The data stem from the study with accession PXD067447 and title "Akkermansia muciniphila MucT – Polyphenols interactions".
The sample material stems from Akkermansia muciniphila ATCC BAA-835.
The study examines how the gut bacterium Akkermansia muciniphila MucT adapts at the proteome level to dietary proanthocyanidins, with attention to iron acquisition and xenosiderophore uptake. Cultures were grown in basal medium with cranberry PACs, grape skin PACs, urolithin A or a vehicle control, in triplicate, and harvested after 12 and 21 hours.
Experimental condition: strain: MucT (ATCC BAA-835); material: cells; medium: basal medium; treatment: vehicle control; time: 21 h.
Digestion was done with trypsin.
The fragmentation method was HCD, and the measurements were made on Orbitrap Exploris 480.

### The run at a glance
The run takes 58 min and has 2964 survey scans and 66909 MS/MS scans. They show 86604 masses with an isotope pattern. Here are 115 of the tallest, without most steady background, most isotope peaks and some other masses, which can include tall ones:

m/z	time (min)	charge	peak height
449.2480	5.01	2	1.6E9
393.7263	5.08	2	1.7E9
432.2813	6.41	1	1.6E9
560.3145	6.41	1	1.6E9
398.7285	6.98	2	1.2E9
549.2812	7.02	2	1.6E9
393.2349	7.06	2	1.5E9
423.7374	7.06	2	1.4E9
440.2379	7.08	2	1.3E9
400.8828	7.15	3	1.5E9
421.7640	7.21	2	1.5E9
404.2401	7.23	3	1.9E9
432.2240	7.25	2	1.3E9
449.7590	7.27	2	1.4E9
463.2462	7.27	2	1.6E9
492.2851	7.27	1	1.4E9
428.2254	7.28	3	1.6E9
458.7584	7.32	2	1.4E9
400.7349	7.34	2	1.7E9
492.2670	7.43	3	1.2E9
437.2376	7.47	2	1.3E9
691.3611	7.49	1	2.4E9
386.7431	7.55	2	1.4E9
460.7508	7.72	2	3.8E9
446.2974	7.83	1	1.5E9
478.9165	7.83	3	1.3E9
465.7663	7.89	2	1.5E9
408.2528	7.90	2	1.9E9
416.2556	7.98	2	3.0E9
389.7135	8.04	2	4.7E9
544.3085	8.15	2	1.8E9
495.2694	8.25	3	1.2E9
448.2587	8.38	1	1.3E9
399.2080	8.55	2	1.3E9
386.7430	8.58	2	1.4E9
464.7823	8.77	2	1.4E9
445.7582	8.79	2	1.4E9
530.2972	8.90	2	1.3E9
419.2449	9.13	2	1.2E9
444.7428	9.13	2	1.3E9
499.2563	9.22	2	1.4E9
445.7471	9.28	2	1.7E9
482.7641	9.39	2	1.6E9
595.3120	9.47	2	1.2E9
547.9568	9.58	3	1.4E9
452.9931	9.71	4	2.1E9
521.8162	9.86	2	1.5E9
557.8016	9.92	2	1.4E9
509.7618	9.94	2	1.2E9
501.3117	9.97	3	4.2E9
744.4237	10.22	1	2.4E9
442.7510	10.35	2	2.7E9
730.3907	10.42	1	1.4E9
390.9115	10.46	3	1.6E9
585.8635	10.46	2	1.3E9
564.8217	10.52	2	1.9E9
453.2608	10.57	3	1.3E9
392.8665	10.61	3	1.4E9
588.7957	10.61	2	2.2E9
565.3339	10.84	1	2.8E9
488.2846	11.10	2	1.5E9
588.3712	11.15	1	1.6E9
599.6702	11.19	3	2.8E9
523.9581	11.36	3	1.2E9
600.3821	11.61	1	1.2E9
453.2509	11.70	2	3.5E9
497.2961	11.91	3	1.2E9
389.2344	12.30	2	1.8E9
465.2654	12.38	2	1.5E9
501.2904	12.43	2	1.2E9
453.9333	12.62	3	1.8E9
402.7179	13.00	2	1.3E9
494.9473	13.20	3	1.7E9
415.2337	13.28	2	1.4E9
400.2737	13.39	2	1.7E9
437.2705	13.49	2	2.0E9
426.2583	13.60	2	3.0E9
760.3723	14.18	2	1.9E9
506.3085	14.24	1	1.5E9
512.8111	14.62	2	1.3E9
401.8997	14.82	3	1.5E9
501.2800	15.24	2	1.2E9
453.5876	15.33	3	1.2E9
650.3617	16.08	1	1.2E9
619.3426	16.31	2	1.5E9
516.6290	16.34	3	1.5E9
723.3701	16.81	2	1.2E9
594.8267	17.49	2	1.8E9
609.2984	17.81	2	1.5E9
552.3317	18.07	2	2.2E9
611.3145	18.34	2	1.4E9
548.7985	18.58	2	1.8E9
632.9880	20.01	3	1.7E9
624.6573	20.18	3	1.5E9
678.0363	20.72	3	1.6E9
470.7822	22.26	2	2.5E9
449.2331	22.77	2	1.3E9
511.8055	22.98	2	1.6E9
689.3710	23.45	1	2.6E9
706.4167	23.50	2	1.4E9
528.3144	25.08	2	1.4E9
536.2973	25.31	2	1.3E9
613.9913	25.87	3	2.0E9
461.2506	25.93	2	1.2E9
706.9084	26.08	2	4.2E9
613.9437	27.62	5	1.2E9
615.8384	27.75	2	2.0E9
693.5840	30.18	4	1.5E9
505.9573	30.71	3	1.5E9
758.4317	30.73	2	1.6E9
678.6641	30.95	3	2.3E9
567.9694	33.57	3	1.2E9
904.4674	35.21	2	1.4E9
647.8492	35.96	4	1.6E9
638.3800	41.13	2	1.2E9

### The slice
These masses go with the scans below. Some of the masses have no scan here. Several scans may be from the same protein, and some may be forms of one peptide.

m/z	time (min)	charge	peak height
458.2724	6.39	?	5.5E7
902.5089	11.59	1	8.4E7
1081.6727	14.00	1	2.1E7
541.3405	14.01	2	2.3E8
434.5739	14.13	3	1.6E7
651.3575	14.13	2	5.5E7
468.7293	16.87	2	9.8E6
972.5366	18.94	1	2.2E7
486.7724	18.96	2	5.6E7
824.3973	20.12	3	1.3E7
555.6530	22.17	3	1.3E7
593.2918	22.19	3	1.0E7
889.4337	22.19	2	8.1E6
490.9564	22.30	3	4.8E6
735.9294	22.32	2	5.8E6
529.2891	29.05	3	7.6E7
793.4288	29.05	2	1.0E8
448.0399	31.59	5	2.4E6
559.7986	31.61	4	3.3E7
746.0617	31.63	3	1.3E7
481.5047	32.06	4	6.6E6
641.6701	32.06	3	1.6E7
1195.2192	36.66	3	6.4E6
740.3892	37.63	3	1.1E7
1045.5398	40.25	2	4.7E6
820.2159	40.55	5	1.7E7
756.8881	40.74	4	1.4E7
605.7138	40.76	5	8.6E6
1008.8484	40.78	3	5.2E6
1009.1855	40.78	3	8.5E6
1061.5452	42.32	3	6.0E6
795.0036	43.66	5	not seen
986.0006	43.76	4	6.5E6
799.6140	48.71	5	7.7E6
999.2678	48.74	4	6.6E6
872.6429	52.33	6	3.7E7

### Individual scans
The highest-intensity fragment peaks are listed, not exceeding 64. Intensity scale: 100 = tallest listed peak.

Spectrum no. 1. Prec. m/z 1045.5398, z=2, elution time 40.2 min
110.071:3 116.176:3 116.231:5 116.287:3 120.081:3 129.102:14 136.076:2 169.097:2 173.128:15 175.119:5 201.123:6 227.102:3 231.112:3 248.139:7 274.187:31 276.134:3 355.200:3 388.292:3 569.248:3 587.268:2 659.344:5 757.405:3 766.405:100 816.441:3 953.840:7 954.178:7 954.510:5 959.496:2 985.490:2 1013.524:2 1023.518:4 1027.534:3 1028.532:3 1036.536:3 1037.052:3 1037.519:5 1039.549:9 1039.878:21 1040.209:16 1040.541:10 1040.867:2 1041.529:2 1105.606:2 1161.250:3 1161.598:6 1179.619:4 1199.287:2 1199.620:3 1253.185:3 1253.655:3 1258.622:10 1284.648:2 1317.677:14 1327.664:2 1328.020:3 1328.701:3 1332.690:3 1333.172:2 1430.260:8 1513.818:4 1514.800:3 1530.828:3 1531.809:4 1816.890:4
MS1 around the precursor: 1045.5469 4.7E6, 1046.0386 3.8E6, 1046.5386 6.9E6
Peak annotations: 175.119: y1 +R | 274.187: y2 +V | 816.441: y7 | 1531.809: y13 | 766.405: y13++ | 1816.890: b16 | 757.405: y13-H2O++ | 1327.664: b12-H2O | 1036.536: precursor-H2O++ | 136.076: imm(Y)
Peptide: TQLTDPRAVYEALGWDVR, 0.60; else something unlisted, 0.40

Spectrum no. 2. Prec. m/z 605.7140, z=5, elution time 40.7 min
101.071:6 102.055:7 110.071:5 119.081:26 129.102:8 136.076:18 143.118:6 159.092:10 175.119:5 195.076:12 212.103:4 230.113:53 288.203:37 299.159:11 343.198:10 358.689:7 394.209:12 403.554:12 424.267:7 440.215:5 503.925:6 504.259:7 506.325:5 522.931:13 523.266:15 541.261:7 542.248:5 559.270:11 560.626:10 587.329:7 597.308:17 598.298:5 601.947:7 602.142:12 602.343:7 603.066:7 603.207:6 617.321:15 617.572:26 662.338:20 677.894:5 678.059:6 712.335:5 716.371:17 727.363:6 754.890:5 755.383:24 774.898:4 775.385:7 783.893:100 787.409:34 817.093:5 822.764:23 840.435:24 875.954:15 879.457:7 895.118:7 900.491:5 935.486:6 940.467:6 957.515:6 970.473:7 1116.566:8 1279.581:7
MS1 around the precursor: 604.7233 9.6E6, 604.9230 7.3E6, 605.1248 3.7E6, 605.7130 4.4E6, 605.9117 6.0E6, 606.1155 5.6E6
Peak annotations: 175.119: y1 +R | 288.203: y2 +I | 597.308: y5 +GHD | 299.159: y5++ | 712.335: y6 +D | 403.554: y10+++ | 662.338: y11++ +D | 755.383: y12++ +W | 503.925: y12+++ | 783.893: y13++ +G | 522.931: y13+++ | 840.435: y14++ +L | 560.626: y14+++ | 875.954: y15++ +A | 940.467: y16++ +E | 822.764: y21+++ | 230.113: b2 +TQ | 343.198: b3 +L | 559.270: b5 +TD | 523.266: y4-NH3 | 775.385: y13-NH3++ | 212.103: b2-H2O | 541.261: b5-H2O | 542.248: b5-NH3 | 424.267: int(PRAV) | 587.329: int(PRAVY) | 716.371: int(PRAVYE) | 101.071: imm(Q) | 102.055: imm(E) | 110.071: imm(H) | 136.076: imm(Y) | 159.092: imm(W) | 504.259: y12+++ M+1
Peptide: TQLTDPRAVYEALGWDVRQIDGHDIR, 0.99

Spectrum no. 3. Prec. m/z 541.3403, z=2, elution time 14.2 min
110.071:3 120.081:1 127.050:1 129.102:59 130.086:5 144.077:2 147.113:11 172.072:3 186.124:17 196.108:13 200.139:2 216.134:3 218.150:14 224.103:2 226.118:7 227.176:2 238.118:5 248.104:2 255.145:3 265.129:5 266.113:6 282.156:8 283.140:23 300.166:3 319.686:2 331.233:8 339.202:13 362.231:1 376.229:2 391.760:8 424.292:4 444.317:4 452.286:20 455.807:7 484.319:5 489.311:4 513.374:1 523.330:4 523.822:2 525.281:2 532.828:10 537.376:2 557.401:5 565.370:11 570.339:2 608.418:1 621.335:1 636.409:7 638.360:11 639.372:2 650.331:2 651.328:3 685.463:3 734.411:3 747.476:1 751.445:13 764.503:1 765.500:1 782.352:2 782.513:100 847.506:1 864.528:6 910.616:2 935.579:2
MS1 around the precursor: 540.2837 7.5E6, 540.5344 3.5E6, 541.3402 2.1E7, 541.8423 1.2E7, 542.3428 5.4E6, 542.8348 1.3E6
Peak annotations: 147.113: y1 +K | 218.150: y2 +A | 331.233: y3 +I | 444.317: y4 +I | 557.401: y5 +L | 685.463: y6 +Q | 782.513: y7 +P | 391.760: y7++ | 910.616: y8 +K | 455.807: y8++ | 484.319: y9++ +G | 172.072: b2 +NG | 300.166: b3 +K | 525.281: b5 +PQ | 638.360: b6 +L | 319.686: b6++ | 751.445: b7 +I | 376.229: b7++ | 864.528: b8 +I | 129.102: y1-H2O | 130.086: y1-NH3 | 200.139: y2-H2O | 282.156: b3-H2O | 283.140: b3-NH3 | 621.335: b6-NH3 | 734.411: b7-NH3 | 847.506: b8-NH3 | 144.077: a2 | 532.828: precursor-NH3++ | 186.124: int(GK) | 226.118: int(PQ) | 227.176: int(LI) | 339.202: int(PQL) | 452.286: int(PQLI) | 565.370: int(PQLII) | 636.409: int(PQLIIA)
Peptide: NGKPQLIIAK, 0.99

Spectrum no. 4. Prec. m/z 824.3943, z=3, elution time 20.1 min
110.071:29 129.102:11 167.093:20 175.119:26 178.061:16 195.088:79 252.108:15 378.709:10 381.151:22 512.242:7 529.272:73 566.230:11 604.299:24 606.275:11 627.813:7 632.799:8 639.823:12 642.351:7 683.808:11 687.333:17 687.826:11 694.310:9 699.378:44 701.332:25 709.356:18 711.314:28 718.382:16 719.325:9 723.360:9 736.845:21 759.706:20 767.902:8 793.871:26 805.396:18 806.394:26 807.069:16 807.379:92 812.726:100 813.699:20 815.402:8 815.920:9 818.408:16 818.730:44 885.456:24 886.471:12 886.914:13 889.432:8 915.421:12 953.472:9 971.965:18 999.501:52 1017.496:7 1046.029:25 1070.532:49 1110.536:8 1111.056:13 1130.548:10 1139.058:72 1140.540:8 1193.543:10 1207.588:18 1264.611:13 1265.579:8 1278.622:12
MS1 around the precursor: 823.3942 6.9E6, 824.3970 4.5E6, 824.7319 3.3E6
Peak annotations: 175.119: y1 +R | 529.272: y5 | 642.351: y6 +I | 699.378: y7 +G | 885.456: y8 +W | 999.501: y9 +N | 1070.532: y10 +A | 1207.588: y11 +H | 604.299: y11++ | 1278.622: y12 +A | 639.823: y12++ | 889.432: y16++ | 953.472: y17++ +K | 1017.496: y19++ +GA | 1046.029: y20++ +G | 1110.536: y21++ +E | 1139.058: y22++ +G | 759.706: y22+++ | 805.396: y23+++ +H | 195.088: b2 +GH | 252.108: b3 +G | 381.151: b4 +E | 566.230: b7 +GGA | 1193.543: b12 | 1264.611: b13 +A | 632.799: b13++ | 701.332: b14++ +H | 736.845: b15++ +A | 793.871: b16++ +N | 886.914: b17++ +W | 915.421: b18++ +G | 971.965: b19++ +I | 512.242: y5-NH3 | 1130.548: y22-NH3++ | 1140.540: b23-NH3++ | 167.093: a2 | 818.408: precursor-H2O+++ | 818.730: precursor-NH3+++ | 110.071: imm(H)
Peptide: GHGEGGAKLQEEAHANWGIPAGER, 0.90

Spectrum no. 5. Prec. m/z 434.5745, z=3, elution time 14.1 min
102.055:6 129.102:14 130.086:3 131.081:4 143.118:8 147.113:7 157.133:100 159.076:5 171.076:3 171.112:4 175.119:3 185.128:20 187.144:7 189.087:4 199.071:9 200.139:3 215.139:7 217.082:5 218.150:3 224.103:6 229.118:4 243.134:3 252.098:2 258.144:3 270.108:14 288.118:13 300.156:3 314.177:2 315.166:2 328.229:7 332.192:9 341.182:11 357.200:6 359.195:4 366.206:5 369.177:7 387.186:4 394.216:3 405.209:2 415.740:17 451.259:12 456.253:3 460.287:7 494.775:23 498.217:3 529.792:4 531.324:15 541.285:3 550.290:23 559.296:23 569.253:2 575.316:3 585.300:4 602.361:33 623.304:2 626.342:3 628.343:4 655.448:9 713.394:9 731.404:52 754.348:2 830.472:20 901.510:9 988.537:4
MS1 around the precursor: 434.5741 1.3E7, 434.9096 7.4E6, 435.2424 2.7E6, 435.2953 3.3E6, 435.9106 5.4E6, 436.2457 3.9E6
Peak annotations: 147.113: y1 +K | 218.150: y2 +A | 332.192: y3 +N | 460.287: y4 +K | 531.324: y5 +A | 602.361: y6 +A | 731.404: y7 +E | 366.206: y7++ | 830.472: y8 +V | 415.740: y8++ | 901.510: y9 +A | 451.259: y9++ | 988.537: y10 +S | 494.775: y10++ | 559.296: y11++ +E | 185.128: b2 +AI | 129.102: y1-H2O | 130.086: y1-NH3 | 200.139: y2-H2O | 315.166: y3-NH3 | 713.394: y7-H2O | 357.200: y7-H2O++ | 550.290: y11-H2O++ | 157.133: a2 | 131.081: int(SA-CO) | 143.118: int(AV-CO) | 159.076: int(SA) | 171.112: int(AV) | 189.087: int(ES-CO) | 199.071: int(ES-H2O) | 215.139: int(IE-CO) | 217.082: int(ES) | 229.118: int(VE) | 243.134: int(IE) | 258.144: int(SAV) | 270.108: int(ESA-H2O) | 288.118: int(ESA) | 300.156: int(AVE) | 387.186: int(ESAV) | 102.055: imm(E)
Peptide: AIESAVEAAKNAK, 0.99

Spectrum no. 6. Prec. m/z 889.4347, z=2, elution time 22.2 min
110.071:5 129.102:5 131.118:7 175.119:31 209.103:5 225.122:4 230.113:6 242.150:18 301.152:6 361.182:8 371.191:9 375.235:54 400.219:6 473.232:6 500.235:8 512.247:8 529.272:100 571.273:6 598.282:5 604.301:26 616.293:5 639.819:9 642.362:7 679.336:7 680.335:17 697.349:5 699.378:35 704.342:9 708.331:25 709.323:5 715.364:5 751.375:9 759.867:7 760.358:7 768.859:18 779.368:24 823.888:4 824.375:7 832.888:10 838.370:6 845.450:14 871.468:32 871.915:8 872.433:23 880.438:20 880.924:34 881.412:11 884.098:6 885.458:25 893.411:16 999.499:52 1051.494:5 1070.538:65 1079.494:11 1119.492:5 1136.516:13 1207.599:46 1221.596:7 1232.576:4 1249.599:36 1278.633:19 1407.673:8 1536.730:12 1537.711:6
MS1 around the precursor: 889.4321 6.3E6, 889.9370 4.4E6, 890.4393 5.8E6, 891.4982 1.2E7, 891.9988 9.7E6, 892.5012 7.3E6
Compared with scan 4, this peptide measures about 693.31 Da lighter. Shared peaks include that scan's y7, y8, y9, y10, y11, y11++, y12 and y12++. Moved by the same mass: scan 4's b12 to 500.235 (b4 here).
Peak annotations: 175.119: y1 +R | 361.182: y3 +GE | 529.272: y5 +PA | 642.362: y6 +I | 699.378: y7 +G | 885.458: y8 +W | 999.499: y9 +N | 1070.538: y10 +A | 1207.599: y11 +H | 604.301: y11++ | 1278.633: y12 +A | 639.819: y12++ | 1407.673: y13 +E | 704.342: y13++ | 1536.730: y14 +E | 768.859: y14++ | 832.888: y15++ +Q | 242.150: b2 +LQ | 371.191: b3 +E | 500.235: b4 +E | 571.273: b5 +A | 708.331: b6 +H | 779.368: b7 +A | 893.411: b8 +N | 1079.494: b9 +W | 1136.516: b10 +G | 1249.599: b11 +I | 512.247: y5-NH3 | 759.867: y14-H2O++ | 760.358: y14-NH3++ | 823.888: y15-H2O++ | 824.375: y15-NH3++ | 225.122: b2-NH3 | 1119.492: b10-NH3 | 1232.576: b11-NH3 | 616.293: b11-H2O++ | 680.335: a6 | 751.375: a7 | 1051.494: a9 | 1221.596: a11 | 880.438: precursor-H2O++ | 880.924: precursor-NH3++ | 209.103: int(AH) | 110.071: imm(H)
Peptide: LQEEAHANWGIPAGER, 0.99

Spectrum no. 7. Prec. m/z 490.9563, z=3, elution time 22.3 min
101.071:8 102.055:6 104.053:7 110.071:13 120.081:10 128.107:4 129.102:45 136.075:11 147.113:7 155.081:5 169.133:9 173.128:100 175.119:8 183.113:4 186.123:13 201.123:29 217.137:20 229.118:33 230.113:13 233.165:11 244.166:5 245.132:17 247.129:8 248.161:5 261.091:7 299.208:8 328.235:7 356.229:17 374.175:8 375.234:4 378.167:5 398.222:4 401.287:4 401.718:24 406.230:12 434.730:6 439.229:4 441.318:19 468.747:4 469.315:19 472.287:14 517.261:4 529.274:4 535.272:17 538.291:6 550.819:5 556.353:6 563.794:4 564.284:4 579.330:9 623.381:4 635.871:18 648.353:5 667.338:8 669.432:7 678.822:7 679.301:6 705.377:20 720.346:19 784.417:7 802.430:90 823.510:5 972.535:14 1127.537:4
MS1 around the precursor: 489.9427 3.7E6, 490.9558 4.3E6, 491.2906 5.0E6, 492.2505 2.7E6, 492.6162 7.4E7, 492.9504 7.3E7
Peak annotations: 147.113: y1 +K | 248.161: y2 +T | 406.230: y4 +GT | 535.272: y5 +E | 648.353: y6 +I | 705.377: y7 +G | 802.430: y8 +P | 401.718: y8++ | 972.535: y10 +GI | 550.819: y11++ +K | 579.330: y12++ +G | 635.871: y13++ +I | 201.123: b2 +TV | 669.432: b7 | 823.510: b9 +PG | 129.102: y1-H2O | 517.261: y5-H2O | 784.417: y8-H2O | 183.113: b2-H2O | 375.234: b8-NH3++ | 173.128: a2 | 155.081: int(PG) | 186.123: int(GK) | 299.208: int(IGK) | 356.229: int(IGKG) | 102.055: imm(E)
Peptide: TVIGKGIPGIEGTTK, 0.99

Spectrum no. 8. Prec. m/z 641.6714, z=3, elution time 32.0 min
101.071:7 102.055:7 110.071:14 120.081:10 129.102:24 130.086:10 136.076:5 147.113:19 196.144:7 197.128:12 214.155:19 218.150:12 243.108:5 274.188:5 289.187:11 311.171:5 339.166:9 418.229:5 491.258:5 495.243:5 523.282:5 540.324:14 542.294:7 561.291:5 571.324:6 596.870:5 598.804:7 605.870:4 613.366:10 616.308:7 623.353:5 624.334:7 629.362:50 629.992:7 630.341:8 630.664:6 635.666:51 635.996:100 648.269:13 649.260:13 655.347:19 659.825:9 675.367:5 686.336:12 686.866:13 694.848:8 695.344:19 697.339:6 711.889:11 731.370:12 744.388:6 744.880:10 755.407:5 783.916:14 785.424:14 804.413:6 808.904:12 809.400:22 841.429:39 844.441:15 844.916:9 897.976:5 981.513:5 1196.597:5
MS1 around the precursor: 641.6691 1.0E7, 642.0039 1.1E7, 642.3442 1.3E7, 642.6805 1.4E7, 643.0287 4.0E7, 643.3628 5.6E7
Peak annotations: 147.113: y1 +K | 218.150: y2 +A | 289.187: y3 +A | 418.229: y4 +E | 675.367: y7 +SAV | 804.413: y8 +E | 629.362: y12++ | 755.407: y14++ +HD | 783.916: y15++ +G | 841.429: y16++ +D | 561.291: y16+++ | 897.976: y17++ +I | 129.102: y1-H2O | 130.086: y1-NH3 | 339.166: b3-H2O | 648.269: b6-H2O | 649.260: b6-NH3 | 495.243: b9-NH3++ | 616.308: b11-NH3++ | 659.825: b12-NH3++ | 694.848: b13-H2O++ | 695.344: b13-NH3++ | 744.388: b14-H2O++ | 744.880: b14-NH3++ | 808.904: b15-H2O++ | 809.400: b15-NH3++ | 844.916: b16-NH3++ | 101.071: a1 | 214.155: a2 | 635.666: precursor-H2O+++ | 635.996: precursor-NH3+++ | 102.055: imm(E) | 110.071: imm(H)
Peptide: QIDGHDIRAIESAVEAAK, 0.99

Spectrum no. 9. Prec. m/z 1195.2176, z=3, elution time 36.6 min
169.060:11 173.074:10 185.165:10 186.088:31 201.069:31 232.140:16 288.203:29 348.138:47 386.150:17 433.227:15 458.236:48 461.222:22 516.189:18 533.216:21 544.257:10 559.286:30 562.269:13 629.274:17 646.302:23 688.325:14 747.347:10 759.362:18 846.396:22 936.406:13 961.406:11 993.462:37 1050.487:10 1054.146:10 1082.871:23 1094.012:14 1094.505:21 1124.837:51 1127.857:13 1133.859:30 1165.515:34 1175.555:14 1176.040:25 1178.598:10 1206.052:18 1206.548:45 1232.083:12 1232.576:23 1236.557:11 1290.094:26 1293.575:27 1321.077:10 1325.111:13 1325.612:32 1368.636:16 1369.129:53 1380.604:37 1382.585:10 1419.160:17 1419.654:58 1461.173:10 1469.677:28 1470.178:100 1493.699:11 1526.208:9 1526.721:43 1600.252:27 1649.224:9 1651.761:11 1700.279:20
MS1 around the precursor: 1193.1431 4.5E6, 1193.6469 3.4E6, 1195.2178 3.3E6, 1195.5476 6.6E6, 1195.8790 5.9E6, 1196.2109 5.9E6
Peak annotations: 232.140: y2 +GR | 458.236: y4 +PE | 559.286: y5 +T | 688.325: y6 +E | 759.362: y7 +A | 846.396: y8 +S | 993.462: y9 +F | 1165.515: y11 +GD | 1236.557: y12 +A | 1293.575: y13 +G | 1380.604: y14 +S | 1493.699: y15 +L | 1050.487: y20++ | 1094.012: y21++ +S | 1175.555: y22++ +Y | 1232.083: y23++ +L | 1325.111: y25++ +AD | 1368.636: y26++ +S | 1419.160: y27++ +T | 1469.677: y28++ +T | 1526.208: y29++ +L | 186.088: b2 +AN | 386.150: b4 +PC | 533.216: b5 +F | 646.302: b6 +L | 747.347: b7 +T | 1461.173: y28-NH3++ | 169.060: b2-NH3 | 516.189: b5-NH3 | 629.274: b6-NH3 | 173.074: int(PC-CO) | 201.069: int(PC) | 348.138: int(PCF) | 461.222: int(PCFL) | 562.269: int(PCFLT) | 1094.505: y21++ M+1 | 1232.576: y23++ M+1 | 1325.612: y25++ M+1
Peptide: ANPCFLTTSADLYSSNKNYLSGAGDFSAETPEGR, 0.99

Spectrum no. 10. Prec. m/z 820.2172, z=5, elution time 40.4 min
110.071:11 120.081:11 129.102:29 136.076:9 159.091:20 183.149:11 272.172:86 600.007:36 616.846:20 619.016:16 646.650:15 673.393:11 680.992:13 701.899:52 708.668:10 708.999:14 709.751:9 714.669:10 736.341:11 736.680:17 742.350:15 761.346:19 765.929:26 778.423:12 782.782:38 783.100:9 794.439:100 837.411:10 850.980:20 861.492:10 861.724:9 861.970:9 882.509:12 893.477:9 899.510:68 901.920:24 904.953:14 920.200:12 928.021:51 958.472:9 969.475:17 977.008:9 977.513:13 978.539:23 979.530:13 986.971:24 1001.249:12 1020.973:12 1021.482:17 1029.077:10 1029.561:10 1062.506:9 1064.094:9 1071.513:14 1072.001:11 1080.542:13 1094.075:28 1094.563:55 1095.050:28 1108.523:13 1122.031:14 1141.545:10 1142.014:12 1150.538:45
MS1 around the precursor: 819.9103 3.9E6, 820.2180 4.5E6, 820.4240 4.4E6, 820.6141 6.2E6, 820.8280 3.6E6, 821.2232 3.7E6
Peak annotations: 616.846: y12++ | 673.393: y13++ +I | 701.899: y14++ +G | 765.929: y15++ +Q | 794.439: y16++ +G | 850.980: y17++ +L | 899.510: y18++ +P | 600.007: y18+++ | 928.021: y19++ +G | 619.016: y19+++ | 978.539: y20++ +T | 1029.077: y21++ +T | 778.423: b8 | 904.953: b17++ | 969.475: b18++ +E | 646.650: b18+++ | 1020.973: b19++ +C | 680.992: b19+++ | 1071.513: b20++ +T | 714.669: b20+++ | 1122.031: b21++ +T | 1150.538: b22++ +G | 837.411: b24+++ +PL | 1062.506: b20-H2O++ | 1141.545: b22-H2O++ | 1142.014: b22-NH3++ | 110.071: imm(H) | 120.081: imm(F) | 1021.482: b19++ M+1
Peptide: KGSITPGHPEFRDTEGVECTTGPLGQGIANAVGFALSARR, 0.90

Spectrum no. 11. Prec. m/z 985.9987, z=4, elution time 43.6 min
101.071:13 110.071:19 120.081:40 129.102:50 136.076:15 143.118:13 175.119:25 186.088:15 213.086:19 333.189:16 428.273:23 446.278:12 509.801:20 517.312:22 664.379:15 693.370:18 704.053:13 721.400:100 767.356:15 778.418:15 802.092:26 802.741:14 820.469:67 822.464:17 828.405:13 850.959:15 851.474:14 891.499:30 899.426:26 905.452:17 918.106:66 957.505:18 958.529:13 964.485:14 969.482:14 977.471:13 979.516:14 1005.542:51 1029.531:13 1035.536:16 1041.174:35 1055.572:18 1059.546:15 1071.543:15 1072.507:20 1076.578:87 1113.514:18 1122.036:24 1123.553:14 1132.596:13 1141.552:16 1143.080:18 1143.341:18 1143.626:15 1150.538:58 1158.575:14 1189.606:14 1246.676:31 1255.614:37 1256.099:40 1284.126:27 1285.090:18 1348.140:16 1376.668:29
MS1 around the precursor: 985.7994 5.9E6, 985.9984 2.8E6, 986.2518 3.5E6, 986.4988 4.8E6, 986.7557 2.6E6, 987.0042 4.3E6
Compared with scan 10, the neutral mass is about 156.08 Da lighter. Recurring here: that scan's b8, b18++, b21++ and b22++.
Peak annotations: 175.119: y1 +R | 333.189: y3 +SA | 446.278: y4 +L | 517.312: y5 +A | 664.379: y6 +F | 721.400: y7 +G | 820.469: y8 +V | 891.499: y9 +A | 1005.542: y10 +N | 1076.578: y11 +A | 1246.676: y13 +GI | 778.418: b8 | 969.482: b18++ | 1122.036: b21++ +CTT | 1150.538: b22++ +G | 767.356: b22+++ | 1255.614: b24++ +PL | 1284.126: b25++ +G | 1348.140: b26++ +Q | 1376.668: b27++ +G | 918.106: b27+++ | 1041.174: b31+++ | 1059.546: y11-NH3 | 1113.514: b21-NH3++ | 186.088: int(GQ) | 101.071: imm(Q) | 110.071: imm(H) | 120.081: imm(F)
Peptide: KGSITPGHPEFRDTEGVECTTGPLGQGIANAVGFALSAR, 0.90

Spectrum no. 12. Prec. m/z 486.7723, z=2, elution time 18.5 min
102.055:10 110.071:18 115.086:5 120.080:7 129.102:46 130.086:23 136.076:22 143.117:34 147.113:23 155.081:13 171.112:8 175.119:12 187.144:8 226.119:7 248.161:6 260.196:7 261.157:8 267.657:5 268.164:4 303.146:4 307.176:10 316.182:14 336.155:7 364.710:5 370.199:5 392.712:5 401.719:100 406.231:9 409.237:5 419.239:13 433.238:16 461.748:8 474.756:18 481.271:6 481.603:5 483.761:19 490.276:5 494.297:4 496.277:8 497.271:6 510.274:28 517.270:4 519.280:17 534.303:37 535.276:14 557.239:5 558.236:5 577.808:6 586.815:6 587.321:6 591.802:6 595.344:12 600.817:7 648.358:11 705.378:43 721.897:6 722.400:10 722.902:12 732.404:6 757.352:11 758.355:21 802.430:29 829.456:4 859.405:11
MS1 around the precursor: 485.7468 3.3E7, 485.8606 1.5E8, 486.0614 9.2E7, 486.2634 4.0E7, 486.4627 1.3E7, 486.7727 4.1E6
Against scan 7, the neutral mass is about 498.32 Da lighter. The peaks in common include scan 7's y1, y2, y4, y5, y6, y7, y8 and y8++. Moved by the same mass: scan 7's b7 to 171.112 (b2 here).
Peak annotations: 147.113: y1 +K | 248.161: y2 +T | 406.231: y4 +GT | 535.276: y5 +E | 648.358: y6 +I | 705.378: y7 +G | 802.430: y8 +P | 401.719: y8++ | 171.112: b2 +GI | 268.164: b3 +P | 129.102: y1-H2O | 130.086: y1-NH3 | 517.270: y5-H2O | 392.712: y8-H2O++ | 307.176: b4-H2O | 143.117: a2 | 102.055: imm(E)
Peptide: GIPGIEGTTK, 0.99
Probable second peptide in the scan: YRLTPPHTAYIK, 3+, precursor 487.27. Ions: 260.196: y2 | 494.297: y4 | 534.303: b4 | 595.344: y5 | 732.404: y6 | 829.456: y7

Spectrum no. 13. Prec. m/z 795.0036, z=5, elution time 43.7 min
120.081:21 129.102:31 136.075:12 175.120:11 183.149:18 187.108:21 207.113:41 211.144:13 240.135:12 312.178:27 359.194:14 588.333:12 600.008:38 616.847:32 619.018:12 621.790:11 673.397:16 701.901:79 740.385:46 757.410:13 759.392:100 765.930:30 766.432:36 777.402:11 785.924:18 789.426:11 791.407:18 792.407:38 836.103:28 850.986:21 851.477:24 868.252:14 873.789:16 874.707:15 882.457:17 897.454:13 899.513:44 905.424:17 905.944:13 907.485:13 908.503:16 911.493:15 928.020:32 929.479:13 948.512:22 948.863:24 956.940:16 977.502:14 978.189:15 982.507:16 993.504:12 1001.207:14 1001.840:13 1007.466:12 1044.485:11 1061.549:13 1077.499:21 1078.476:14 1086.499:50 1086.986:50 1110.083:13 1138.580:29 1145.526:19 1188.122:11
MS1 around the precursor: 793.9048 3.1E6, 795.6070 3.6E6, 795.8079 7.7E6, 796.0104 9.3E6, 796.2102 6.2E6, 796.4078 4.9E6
Peak annotations: 175.120: y1 +R | 616.847: y12++ | 673.397: y13++ +I | 701.901: y14++ +G | 765.930: y15++ +Q | 850.986: y17++ +LG | 899.513: y18++ +P | 600.008: y18+++ | 928.020: y19++ +G | 619.018: y19+++ | 359.194: b4 | 905.424: b17++ | 956.940: b18++ +C | 1007.466: b19++ +T | 1086.499: b21++ +TG | 757.410: y15-NH3++ | 785.924: y16-NH3++ | 240.135: b3-H2O | 1077.499: b21-H2O++ | 120.081: imm(F) | 766.432: y15++ M+1
Peptide: GSITPGHPEFRDTEGVECTTGPLGQGIANAVGFALSARR picked at isotope +2, 0.90

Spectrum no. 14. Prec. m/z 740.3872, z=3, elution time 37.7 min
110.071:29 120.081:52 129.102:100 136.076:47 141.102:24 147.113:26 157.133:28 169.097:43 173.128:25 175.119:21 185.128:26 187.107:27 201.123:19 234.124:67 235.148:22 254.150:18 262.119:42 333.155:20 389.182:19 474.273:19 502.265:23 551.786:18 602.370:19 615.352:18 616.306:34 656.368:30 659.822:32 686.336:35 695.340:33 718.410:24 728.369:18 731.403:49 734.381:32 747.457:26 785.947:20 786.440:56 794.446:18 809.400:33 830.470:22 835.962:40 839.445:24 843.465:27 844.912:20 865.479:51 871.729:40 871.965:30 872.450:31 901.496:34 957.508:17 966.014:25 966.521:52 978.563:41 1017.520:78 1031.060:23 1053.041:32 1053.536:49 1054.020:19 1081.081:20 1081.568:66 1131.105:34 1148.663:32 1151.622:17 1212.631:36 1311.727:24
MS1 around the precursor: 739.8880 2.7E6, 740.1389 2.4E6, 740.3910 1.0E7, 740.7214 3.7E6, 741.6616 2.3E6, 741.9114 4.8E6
Relative to scan 5, this peptide measures about 917.44 Da heavier. The peaks in common include scan 5's y1, y7 and y8.
Peak annotations: 147.113: y1 +K | 731.403: y7 | 830.470: y8 +V | 785.947: y15++ | 843.465: y16++ +D | 551.786: b10++ | 616.306: b11++ +E | 659.822: b12++ +S | 695.340: b13++ +A | 809.400: b15++ +VE | 844.912: b16++ +A | 129.102: y1-H2O | 201.123: y2-NH3 | 686.336: b13-H2O++ | 734.381: precursor-H2O+++ | 110.071: imm(H)
Peptide: [Gln->pyro-Glu]-QIDGHDIRAIESAVEAAKNAK, 0.99

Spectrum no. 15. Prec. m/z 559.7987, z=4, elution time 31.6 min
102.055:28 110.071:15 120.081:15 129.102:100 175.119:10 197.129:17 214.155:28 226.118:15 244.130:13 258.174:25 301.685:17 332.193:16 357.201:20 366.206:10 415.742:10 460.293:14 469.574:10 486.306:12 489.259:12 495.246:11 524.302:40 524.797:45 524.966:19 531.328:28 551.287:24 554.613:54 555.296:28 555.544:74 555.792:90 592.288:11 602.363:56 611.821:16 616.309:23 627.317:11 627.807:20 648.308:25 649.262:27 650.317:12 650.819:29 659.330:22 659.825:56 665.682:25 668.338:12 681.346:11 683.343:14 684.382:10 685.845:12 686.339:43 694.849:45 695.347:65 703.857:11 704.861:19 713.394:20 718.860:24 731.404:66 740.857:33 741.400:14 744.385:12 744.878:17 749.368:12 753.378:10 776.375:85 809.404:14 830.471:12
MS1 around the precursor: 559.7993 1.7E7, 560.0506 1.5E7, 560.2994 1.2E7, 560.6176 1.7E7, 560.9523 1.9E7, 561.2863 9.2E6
Compared with scan 14, this peptide measures about 17.03 Da heavier. Shared peaks include that scan's y7 and y8. Moved by the same mass, divided by the ion's charge: scan 14's b12++ to 668.338, b13++ to 703.857.
Peak annotations: 332.193: y3 +NAK | 460.293: y4 +K | 531.328: y5 +A | 602.363: y6 +A | 301.685: y6++ | 731.404: y7 +E | 366.206: y7++ | 830.471: y8 +V | 415.742: y8++ | 524.302: y15+++ | 665.682: y19+++ | 668.338: b12++ | 703.857: b13++ +A | 469.574: b13+++ | 129.102: y1-H2O | 713.394: y7-H2O | 357.201: y7-H2O++ | 649.262: b6-NH3 | 495.246: b9-NH3++ | 616.309: b11-NH3++ | 659.330: b12-H2O++ | 659.825: b12-NH3++ | 694.849: b13-H2O++ | 695.347: b13-NH3++ | 744.385: b14-H2O++ | 744.878: b14-NH3++ | 809.404: b15-NH3++ | 214.155: a2 | 555.296: precursor-H2O++++ | 555.544: precursor-NH3++++ | 102.055: imm(E) | 110.071: imm(H) | 555.792: precursor-NH3++++ M+1
Peptide: QIDGHDIRAIESAVEAAKNAK, 0.90

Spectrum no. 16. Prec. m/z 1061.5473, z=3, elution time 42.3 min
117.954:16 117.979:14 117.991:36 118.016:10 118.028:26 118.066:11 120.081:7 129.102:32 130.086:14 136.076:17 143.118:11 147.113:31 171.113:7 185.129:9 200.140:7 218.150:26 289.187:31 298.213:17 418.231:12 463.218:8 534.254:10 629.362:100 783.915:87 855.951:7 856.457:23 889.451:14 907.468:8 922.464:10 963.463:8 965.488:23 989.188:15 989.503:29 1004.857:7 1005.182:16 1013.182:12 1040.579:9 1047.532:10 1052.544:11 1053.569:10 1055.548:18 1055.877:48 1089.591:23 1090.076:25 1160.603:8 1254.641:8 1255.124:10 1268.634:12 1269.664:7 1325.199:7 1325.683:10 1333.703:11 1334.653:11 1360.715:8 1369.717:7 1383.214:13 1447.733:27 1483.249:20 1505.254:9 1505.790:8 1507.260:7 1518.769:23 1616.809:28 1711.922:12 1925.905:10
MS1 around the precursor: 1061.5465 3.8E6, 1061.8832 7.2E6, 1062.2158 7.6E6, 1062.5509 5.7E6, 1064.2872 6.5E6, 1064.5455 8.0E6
Relative to scan 8, this peptide measures about 1259.63 Da heavier. Shared peaks include scan 8's y1, y2, y3, y4, y12++ and y15++.
Peak annotations: 147.113: y1 +K | 218.150: y2 +A | 289.187: y3 +A | 418.231: y4 +E | 629.362: y12++ | 783.915: y15++ +GHD | 1089.591: y20++ | 1268.634: y23++ +GWD | 1325.199: y24++ +L | 1360.715: y25++ +A | 171.113: b2 +AV | 463.218: b4 +YE | 534.254: b5 +A | 1616.809: b14 | 1925.905: b17 +GHD | 963.463: b17++ | 1254.641: b22++ | 1383.214: b25++ +SAV | 1447.733: b26++ +E | 1483.249: b27++ +A | 1518.769: b28++ +A | 129.102: y1-H2O | 130.086: y1-NH3 | 200.140: y2-H2O | 889.451: y17-NH3++ | 143.118: a2 | 1055.548: precursor-H2O+++ | 1055.877: precursor-NH3+++ | 185.129: int(AL) | 136.076: imm(Y)
Peptide: AVYEALGWDVRQIDGHDIRAIESAVEAAK, 0.90

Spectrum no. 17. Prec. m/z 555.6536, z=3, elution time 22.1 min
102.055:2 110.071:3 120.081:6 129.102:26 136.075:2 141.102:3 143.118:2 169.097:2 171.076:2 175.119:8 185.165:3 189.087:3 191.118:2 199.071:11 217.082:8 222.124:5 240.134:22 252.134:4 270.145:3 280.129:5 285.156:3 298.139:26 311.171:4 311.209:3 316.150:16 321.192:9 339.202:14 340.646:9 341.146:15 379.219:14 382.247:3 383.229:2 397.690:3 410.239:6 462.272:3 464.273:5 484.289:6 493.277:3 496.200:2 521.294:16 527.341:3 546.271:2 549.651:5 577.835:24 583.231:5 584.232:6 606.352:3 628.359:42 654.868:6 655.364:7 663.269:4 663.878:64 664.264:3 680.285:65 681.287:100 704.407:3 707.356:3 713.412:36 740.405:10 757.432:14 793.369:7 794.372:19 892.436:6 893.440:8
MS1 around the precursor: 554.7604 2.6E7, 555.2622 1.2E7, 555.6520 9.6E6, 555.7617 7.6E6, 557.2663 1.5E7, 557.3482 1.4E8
Peak annotations: 175.119: y1 +R | 757.432: y6 | 379.219: y6++ | 464.273: y8++ +GI | 521.294: y9++ +N | 577.835: y10++ +L | 628.359: y11++ +T | 663.878: y12++ +A | 713.412: y13++ +V | 240.134: b2 +[Gln->pyro-Glu]-QK | 339.202: b3 +V | 410.239: b4 +A | 740.405: y6-NH3 | 654.868: y12-H2O++ | 655.364: y12-NH3++ | 704.407: y13-H2O++ | 222.124: b2-H2O | 321.192: b3-H2O | 493.277: b5-H2O | 311.209: a3 | 382.247: a4 | 549.651: precursor-H2O+++ | 285.156: int(LNG) | 102.055: imm(E)
Peptide: [Gln->pyro-Glu]-QKVATLNGIPVETRR, 0.99
Probable second peptide in the scan: ESVLPSSCMR, 2+, precursor 554.76. Ions: 217.082: b2 | 316.150: b3 | 496.200: y4 | 583.231: y5 | 680.285: y6 | 793.369: y7 | 892.436: y8

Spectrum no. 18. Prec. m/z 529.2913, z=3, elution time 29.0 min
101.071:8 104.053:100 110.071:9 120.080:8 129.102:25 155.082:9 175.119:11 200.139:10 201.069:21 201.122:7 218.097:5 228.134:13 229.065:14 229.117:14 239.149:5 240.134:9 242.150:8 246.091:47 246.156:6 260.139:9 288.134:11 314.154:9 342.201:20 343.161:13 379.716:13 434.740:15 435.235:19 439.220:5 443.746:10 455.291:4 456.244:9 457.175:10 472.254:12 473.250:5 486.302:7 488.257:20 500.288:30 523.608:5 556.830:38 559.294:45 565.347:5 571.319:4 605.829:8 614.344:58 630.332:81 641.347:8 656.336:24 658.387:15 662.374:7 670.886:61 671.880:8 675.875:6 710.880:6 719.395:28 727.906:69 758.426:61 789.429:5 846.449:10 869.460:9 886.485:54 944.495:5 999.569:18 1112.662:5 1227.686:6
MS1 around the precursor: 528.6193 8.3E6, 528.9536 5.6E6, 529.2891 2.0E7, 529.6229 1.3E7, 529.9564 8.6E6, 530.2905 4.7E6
Peak annotations: 175.119: y1 +R | 246.156: y2 +A | 488.257: y4 +NQ | 559.294: y5 +A | 630.332: y6 +A | 758.426: y7 +K | 379.716: y7++ | 886.485: y8 +Q | 443.746: y8++ | 999.569: y9 +L | 500.288: y9++ | 1112.662: y10 +L | 556.830: y10++ | 1227.686: y11 +D | 614.344: y11++ | 670.886: y12++ +L | 727.906: y13++ +N | 246.091: b2 +MN | 869.460: y8-NH3 | 435.235: y8-NH3++ | 605.829: y11-NH3++ | 662.374: y12-NH3++ | 719.395: y13-NH3++ | 229.065: b2-NH3 | 457.175: b4-NH3 | 218.097: a2 | 523.608: precursor-NH3+++ | 200.139: int(KA) | 201.122: int(LD-CO) | 228.134: int(NL) | 229.117: int(LD) | 242.150: int(LQ) | 342.201: int(LDL) | 343.161: int(NLD) | 456.244: int(NLDL) | 101.071: imm(Q) | 104.053: imm(M)
Peptide: MNLDLLQKAANQAR, 0.90

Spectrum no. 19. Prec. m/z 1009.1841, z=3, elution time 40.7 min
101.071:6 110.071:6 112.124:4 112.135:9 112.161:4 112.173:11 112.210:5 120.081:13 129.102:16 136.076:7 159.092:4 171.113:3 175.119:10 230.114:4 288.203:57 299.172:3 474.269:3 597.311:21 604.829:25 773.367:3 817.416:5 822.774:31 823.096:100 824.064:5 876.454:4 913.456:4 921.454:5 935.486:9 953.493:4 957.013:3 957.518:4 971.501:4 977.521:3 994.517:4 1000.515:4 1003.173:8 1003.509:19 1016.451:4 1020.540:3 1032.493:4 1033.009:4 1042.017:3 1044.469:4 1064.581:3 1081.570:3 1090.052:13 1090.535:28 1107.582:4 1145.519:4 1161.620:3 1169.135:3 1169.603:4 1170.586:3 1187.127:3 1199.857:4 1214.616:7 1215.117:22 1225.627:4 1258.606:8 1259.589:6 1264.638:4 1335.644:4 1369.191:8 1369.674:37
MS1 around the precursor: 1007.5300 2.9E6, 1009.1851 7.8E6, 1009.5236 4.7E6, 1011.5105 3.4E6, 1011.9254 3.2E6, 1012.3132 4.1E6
Peak annotations: 175.119: y1 +R | 288.203: y2 +I | 597.311: y5 +GHD | 604.829: y10++ | 230.114: b2 +TQ | 1214.616: b21++ | 1003.173: precursor-NH3+++ | 101.071: imm(Q) | 110.071: imm(H) | 136.076: imm(Y) | 159.092: imm(W) | 1003.509: precursor-NH3+++ M+1 | 1215.117: b21++ M+1
Peptide: TQLTDPRAVYEALGWDVRQIDGHDIR picked at isotope +1, 0.60; else something unlisted, 0.40

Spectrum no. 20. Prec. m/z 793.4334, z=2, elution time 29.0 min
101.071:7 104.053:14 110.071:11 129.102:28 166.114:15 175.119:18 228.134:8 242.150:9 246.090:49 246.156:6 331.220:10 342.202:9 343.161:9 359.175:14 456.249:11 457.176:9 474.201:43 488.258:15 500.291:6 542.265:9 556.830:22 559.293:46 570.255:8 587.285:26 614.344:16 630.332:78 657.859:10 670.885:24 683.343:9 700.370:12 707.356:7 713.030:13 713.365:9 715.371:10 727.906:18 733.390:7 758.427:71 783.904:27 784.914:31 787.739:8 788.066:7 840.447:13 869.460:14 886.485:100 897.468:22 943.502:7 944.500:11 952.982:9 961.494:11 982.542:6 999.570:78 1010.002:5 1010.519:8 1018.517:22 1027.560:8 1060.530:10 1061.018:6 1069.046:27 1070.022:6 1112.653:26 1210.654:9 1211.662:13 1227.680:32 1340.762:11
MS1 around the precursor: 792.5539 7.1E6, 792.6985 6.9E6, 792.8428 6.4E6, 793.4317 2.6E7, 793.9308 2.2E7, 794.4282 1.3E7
Same neutral mass as scan 18, in a different charge state and at about the same time. Recurring here: scan 18's y9, y9++, y10, y10++, y11, y11++, y12++ and y13++.
Peak annotations: 175.119: y1 +R | 246.156: y2 +A | 488.258: y4 +NQ | 559.293: y5 +A | 630.332: y6 +A | 758.427: y7 +K | 886.485: y8 +Q | 999.570: y9 +L | 500.291: y9++ | 1112.653: y10 +L | 556.830: y10++ | 1227.680: y11 +D | 614.344: y11++ | 1340.762: y12 +L | 670.885: y12++ | 727.906: y13++ +N | 246.090: b2 +MN | 359.175: b3 +L | 474.201: b4 +D | 587.285: b5 +L | 700.370: b6 +L | 1027.560: b9 +QKA | 542.265: y5-NH3 | 869.460: y8-NH3 | 982.542: y9-NH3 | 1210.654: y11-NH3 | 457.176: b4-NH3 | 570.255: b5-NH3 | 683.343: b6-NH3 | 784.914: precursor-NH3++ | 228.134: int(NL) | 242.150: int(LQ) | 342.202: int(LDL) | 343.161: int(NLD) | 101.071: imm(Q) | 104.053: imm(M) | 1211.662: y11-NH3 M+1
Peptide: MNLDLLQKAANQAR, 0.90

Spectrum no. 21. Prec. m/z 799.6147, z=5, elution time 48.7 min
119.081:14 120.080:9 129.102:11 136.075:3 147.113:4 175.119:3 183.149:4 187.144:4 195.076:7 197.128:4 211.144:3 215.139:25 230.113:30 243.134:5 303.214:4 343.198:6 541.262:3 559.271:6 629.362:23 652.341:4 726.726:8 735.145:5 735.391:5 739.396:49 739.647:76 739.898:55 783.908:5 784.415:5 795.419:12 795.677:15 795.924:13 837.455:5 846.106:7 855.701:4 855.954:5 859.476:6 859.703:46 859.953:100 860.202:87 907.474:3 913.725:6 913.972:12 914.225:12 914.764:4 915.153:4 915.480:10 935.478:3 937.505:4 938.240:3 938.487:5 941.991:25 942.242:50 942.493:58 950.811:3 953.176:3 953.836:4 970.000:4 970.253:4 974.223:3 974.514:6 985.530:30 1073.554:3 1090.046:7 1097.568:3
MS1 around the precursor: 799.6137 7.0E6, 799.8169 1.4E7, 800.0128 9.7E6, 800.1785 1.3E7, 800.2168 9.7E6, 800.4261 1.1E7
Relative to scan 16, this peptide measures about 811.42 Da heavier. The peaks in common include scan 16's y1, y12++ and y15++.
Peak annotations: 147.113: y1 +K | 629.362: y12++ | 783.908: y15++ +GHD | 726.726: y20+++ | 846.106: y23+++ +GWD | 907.474: y25+++ +AL | 230.113: b2 +TQ | 343.198: b3 +L | 559.271: b5 +TD | 950.811: b25+++ | 129.102: y1-H2O | 541.262: b5-H2O | 136.075: imm(Y) | 784.415: y15++ M+1
Peptide: TQLTDPRAVYEALGWDVRQIDGHDIRAIESAVEAAK, 0.90

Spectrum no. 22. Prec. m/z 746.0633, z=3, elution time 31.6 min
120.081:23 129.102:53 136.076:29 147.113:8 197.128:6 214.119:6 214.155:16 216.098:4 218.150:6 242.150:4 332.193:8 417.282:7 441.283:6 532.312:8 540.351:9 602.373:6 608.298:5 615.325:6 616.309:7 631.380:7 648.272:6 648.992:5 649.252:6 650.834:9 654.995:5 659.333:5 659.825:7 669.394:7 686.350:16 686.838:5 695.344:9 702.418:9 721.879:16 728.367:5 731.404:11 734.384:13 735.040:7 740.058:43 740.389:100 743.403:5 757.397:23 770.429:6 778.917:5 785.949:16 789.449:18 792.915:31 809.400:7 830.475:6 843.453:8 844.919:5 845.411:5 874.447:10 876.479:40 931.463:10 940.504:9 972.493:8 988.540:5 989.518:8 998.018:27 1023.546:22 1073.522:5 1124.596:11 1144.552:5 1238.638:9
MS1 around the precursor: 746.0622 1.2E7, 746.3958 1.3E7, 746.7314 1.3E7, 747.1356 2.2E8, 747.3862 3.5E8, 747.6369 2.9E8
Same neutral mass as scan 15, at another charge and at about the same time. Recurring here: scan 15's y3, y7 and y8.
Peak annotations: 147.113: y1 +K | 218.150: y2 +A | 332.193: y3 +N | 731.404: y7 | 830.475: y8 +V | 988.540: y10 +SA | 785.949: y15++ | 940.504: y18++ +GHD | 998.018: y19++ +D | 242.150: b2 +QI | 129.102: y1-H2O | 648.272: b6-H2O | 649.252: b6-NH3 | 616.309: b11-NH3++ | 659.333: b12-H2O++ | 659.825: b12-NH3++ | 695.344: b13-NH3++ | 809.400: b15-NH3++ | 844.919: b16-NH3++ | 214.155: a2 | 740.058: precursor-H2O+++ | 740.389: precursor-NH3+++
Peptide: QIDGHDIRAIESAVEAAKNAK, 0.99

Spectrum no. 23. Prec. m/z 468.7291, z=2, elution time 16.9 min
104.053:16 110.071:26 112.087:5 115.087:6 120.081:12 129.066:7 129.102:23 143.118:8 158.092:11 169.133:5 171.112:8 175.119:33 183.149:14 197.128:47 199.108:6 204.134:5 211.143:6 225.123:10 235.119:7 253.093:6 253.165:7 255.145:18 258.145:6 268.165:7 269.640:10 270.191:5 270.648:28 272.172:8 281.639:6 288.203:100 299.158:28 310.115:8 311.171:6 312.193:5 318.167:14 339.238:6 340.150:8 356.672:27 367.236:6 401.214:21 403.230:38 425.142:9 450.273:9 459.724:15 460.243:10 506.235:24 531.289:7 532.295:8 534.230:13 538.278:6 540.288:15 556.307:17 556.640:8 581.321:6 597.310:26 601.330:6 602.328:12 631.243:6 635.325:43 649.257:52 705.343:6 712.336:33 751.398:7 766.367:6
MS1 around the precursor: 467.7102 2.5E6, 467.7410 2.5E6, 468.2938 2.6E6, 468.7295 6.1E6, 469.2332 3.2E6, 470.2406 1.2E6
Compared with scan 2, the neutral mass is about 2088.09 Da lighter. Recurring here: scan 2's y1, y2, y5, y5++ and y6.
Peak annotations: 175.119: y1 +R | 288.203: y2 +I | 403.230: y3 +D | 540.288: y4 +H | 270.648: y4++ | 597.310: y5 +G | 299.158: y5++ | 712.336: y6 +D | 356.672: y6++ | 225.123: b2 +Q[Ammonia-loss]I | 340.150: b3 +D | 534.230: b5 +GH | 649.257: b6 +D | 158.092: y1-NH3 | 270.191: y2-H2O | 631.243: b6-H2O | 197.128: a2 | 506.235: a5 | 459.724: precursor-H2O++ | 253.093: int(HD) | 310.115: int(DGH) | 425.142: int(DGHD) | 110.071: imm(H) | 112.087: imm(R-NH3)
Peptide: Q[Ammonia-loss]IDGHDIR, 0.70; else something unlisted, 0.30

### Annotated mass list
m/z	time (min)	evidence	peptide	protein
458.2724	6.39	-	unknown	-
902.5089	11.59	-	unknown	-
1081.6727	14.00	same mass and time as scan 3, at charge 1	NGKPQLIIAK	Transketolase (B2UNZ8)
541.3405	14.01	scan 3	NGKPQLIIAK	Transketolase (B2UNZ8)
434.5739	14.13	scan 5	AIESAVEAAKNAK	Transketolase (B2UNZ8)
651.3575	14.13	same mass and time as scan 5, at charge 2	AIESAVEAAKNAK	Transketolase (B2UNZ8)
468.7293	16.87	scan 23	Q[Ammonia-loss]IDGHDIR (uncertain)	Transketolase (B2UNZ8), if the peptide is right
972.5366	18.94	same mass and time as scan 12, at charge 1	GIPGIEGTTK	Transketolase (B2UNZ8)
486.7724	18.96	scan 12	GIPGIEGTTK	Transketolase (B2UNZ8)
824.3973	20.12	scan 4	GHGEGGAKLQEEAHANWGIPAGER	Transketolase (B2UNZ8)
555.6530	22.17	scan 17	[Gln->pyro-Glu]-QKVATLNGIPVETRR	Transketolase (B2UNZ8)
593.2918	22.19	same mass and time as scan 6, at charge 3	LQEEAHANWGIPAGER	Transketolase (B2UNZ8)
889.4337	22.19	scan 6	LQEEAHANWGIPAGER	Transketolase (B2UNZ8)
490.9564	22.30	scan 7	TVIGKGIPGIEGTTK	Transketolase (B2UNZ8)
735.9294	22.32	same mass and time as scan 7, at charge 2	TVIGKGIPGIEGTTK	Transketolase (B2UNZ8)
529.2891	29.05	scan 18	MNLDLLQKAANQAR	Transketolase (B2UNZ8)
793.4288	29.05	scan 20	MNLDLLQKAANQAR	Transketolase (B2UNZ8)
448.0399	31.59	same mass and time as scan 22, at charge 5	QIDGHDIRAIESAVEAAKNAK	Transketolase (B2UNZ8)
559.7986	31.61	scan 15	QIDGHDIRAIESAVEAAKNAK	Transketolase (B2UNZ8)
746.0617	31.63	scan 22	QIDGHDIRAIESAVEAAKNAK	Transketolase (B2UNZ8)
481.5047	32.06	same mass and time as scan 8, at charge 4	QIDGHDIRAIESAVEAAK	Transketolase (B2UNZ8)
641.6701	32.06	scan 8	QIDGHDIRAIESAVEAAK	Transketolase (B2UNZ8)
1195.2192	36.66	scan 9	ANPCFLTTSADLYSSNKNYLSGAGDFSAETPEGR	Transketolase (B2UNZ8)
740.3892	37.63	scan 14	[Gln->pyro-Glu]-QIDGHDIRAIESAVEAAKNAK	Transketolase (B2UNZ8)
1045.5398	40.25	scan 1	TQLTDPRAVYEALGWDVR (uncertain)	Transketolase (B2UNZ8), if the peptide is right
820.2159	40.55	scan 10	KGSITPGHPEFRDTEGVECTTGPLGQGIANAVGFALSARR	Transketolase (B2UNZ8)
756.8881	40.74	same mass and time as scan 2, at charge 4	TQLTDPRAVYEALGWDVRQIDGHDIR	Transketolase (B2UNZ8)
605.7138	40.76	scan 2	TQLTDPRAVYEALGWDVRQIDGHDIR	Transketolase (B2UNZ8)
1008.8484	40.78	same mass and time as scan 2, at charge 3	TQLTDPRAVYEALGWDVRQIDGHDIR	Transketolase (B2UNZ8)
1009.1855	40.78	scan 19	TQLTDPRAVYEALGWDVRQIDGHDIR picked at isotope +1 (uncertain)	Transketolase (B2UNZ8), if the peptide is right
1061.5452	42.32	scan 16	AVYEALGWDVRQIDGHDIRAIESAVEAAK	Transketolase (B2UNZ8)
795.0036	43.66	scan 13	GSITPGHPEFRDTEGVECTTGPLGQGIANAVGFALSARR picked at isotope +2	Transketolase (B2UNZ8)
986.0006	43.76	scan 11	KGSITPGHPEFRDTEGVECTTGPLGQGIANAVGFALSAR	Transketolase (B2UNZ8)
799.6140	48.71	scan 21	TQLTDPRAVYEALGWDVRQIDGHDIRAIESAVEAAK	Transketolase (B2UNZ8)
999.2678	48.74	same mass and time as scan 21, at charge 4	TQLTDPRAVYEALGWDVRQIDGHDIRAIESAVEAAK	Transketolase (B2UNZ8)
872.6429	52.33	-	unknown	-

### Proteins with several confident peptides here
- Scans 2, 3, 4, 5, 6, 7, 8, 9, 10, 11, 12, 13, 14, 15, 16, 17, 18, 20, 21 and 22: 17 peptides of Transketolase (Amuc_0530, B2UNZ8). These scans cover residues 11-24, 105-144, 208-295, 383-416 and 534-548 of its 677 residues. Scans 1, 19 and 23 may belong here too.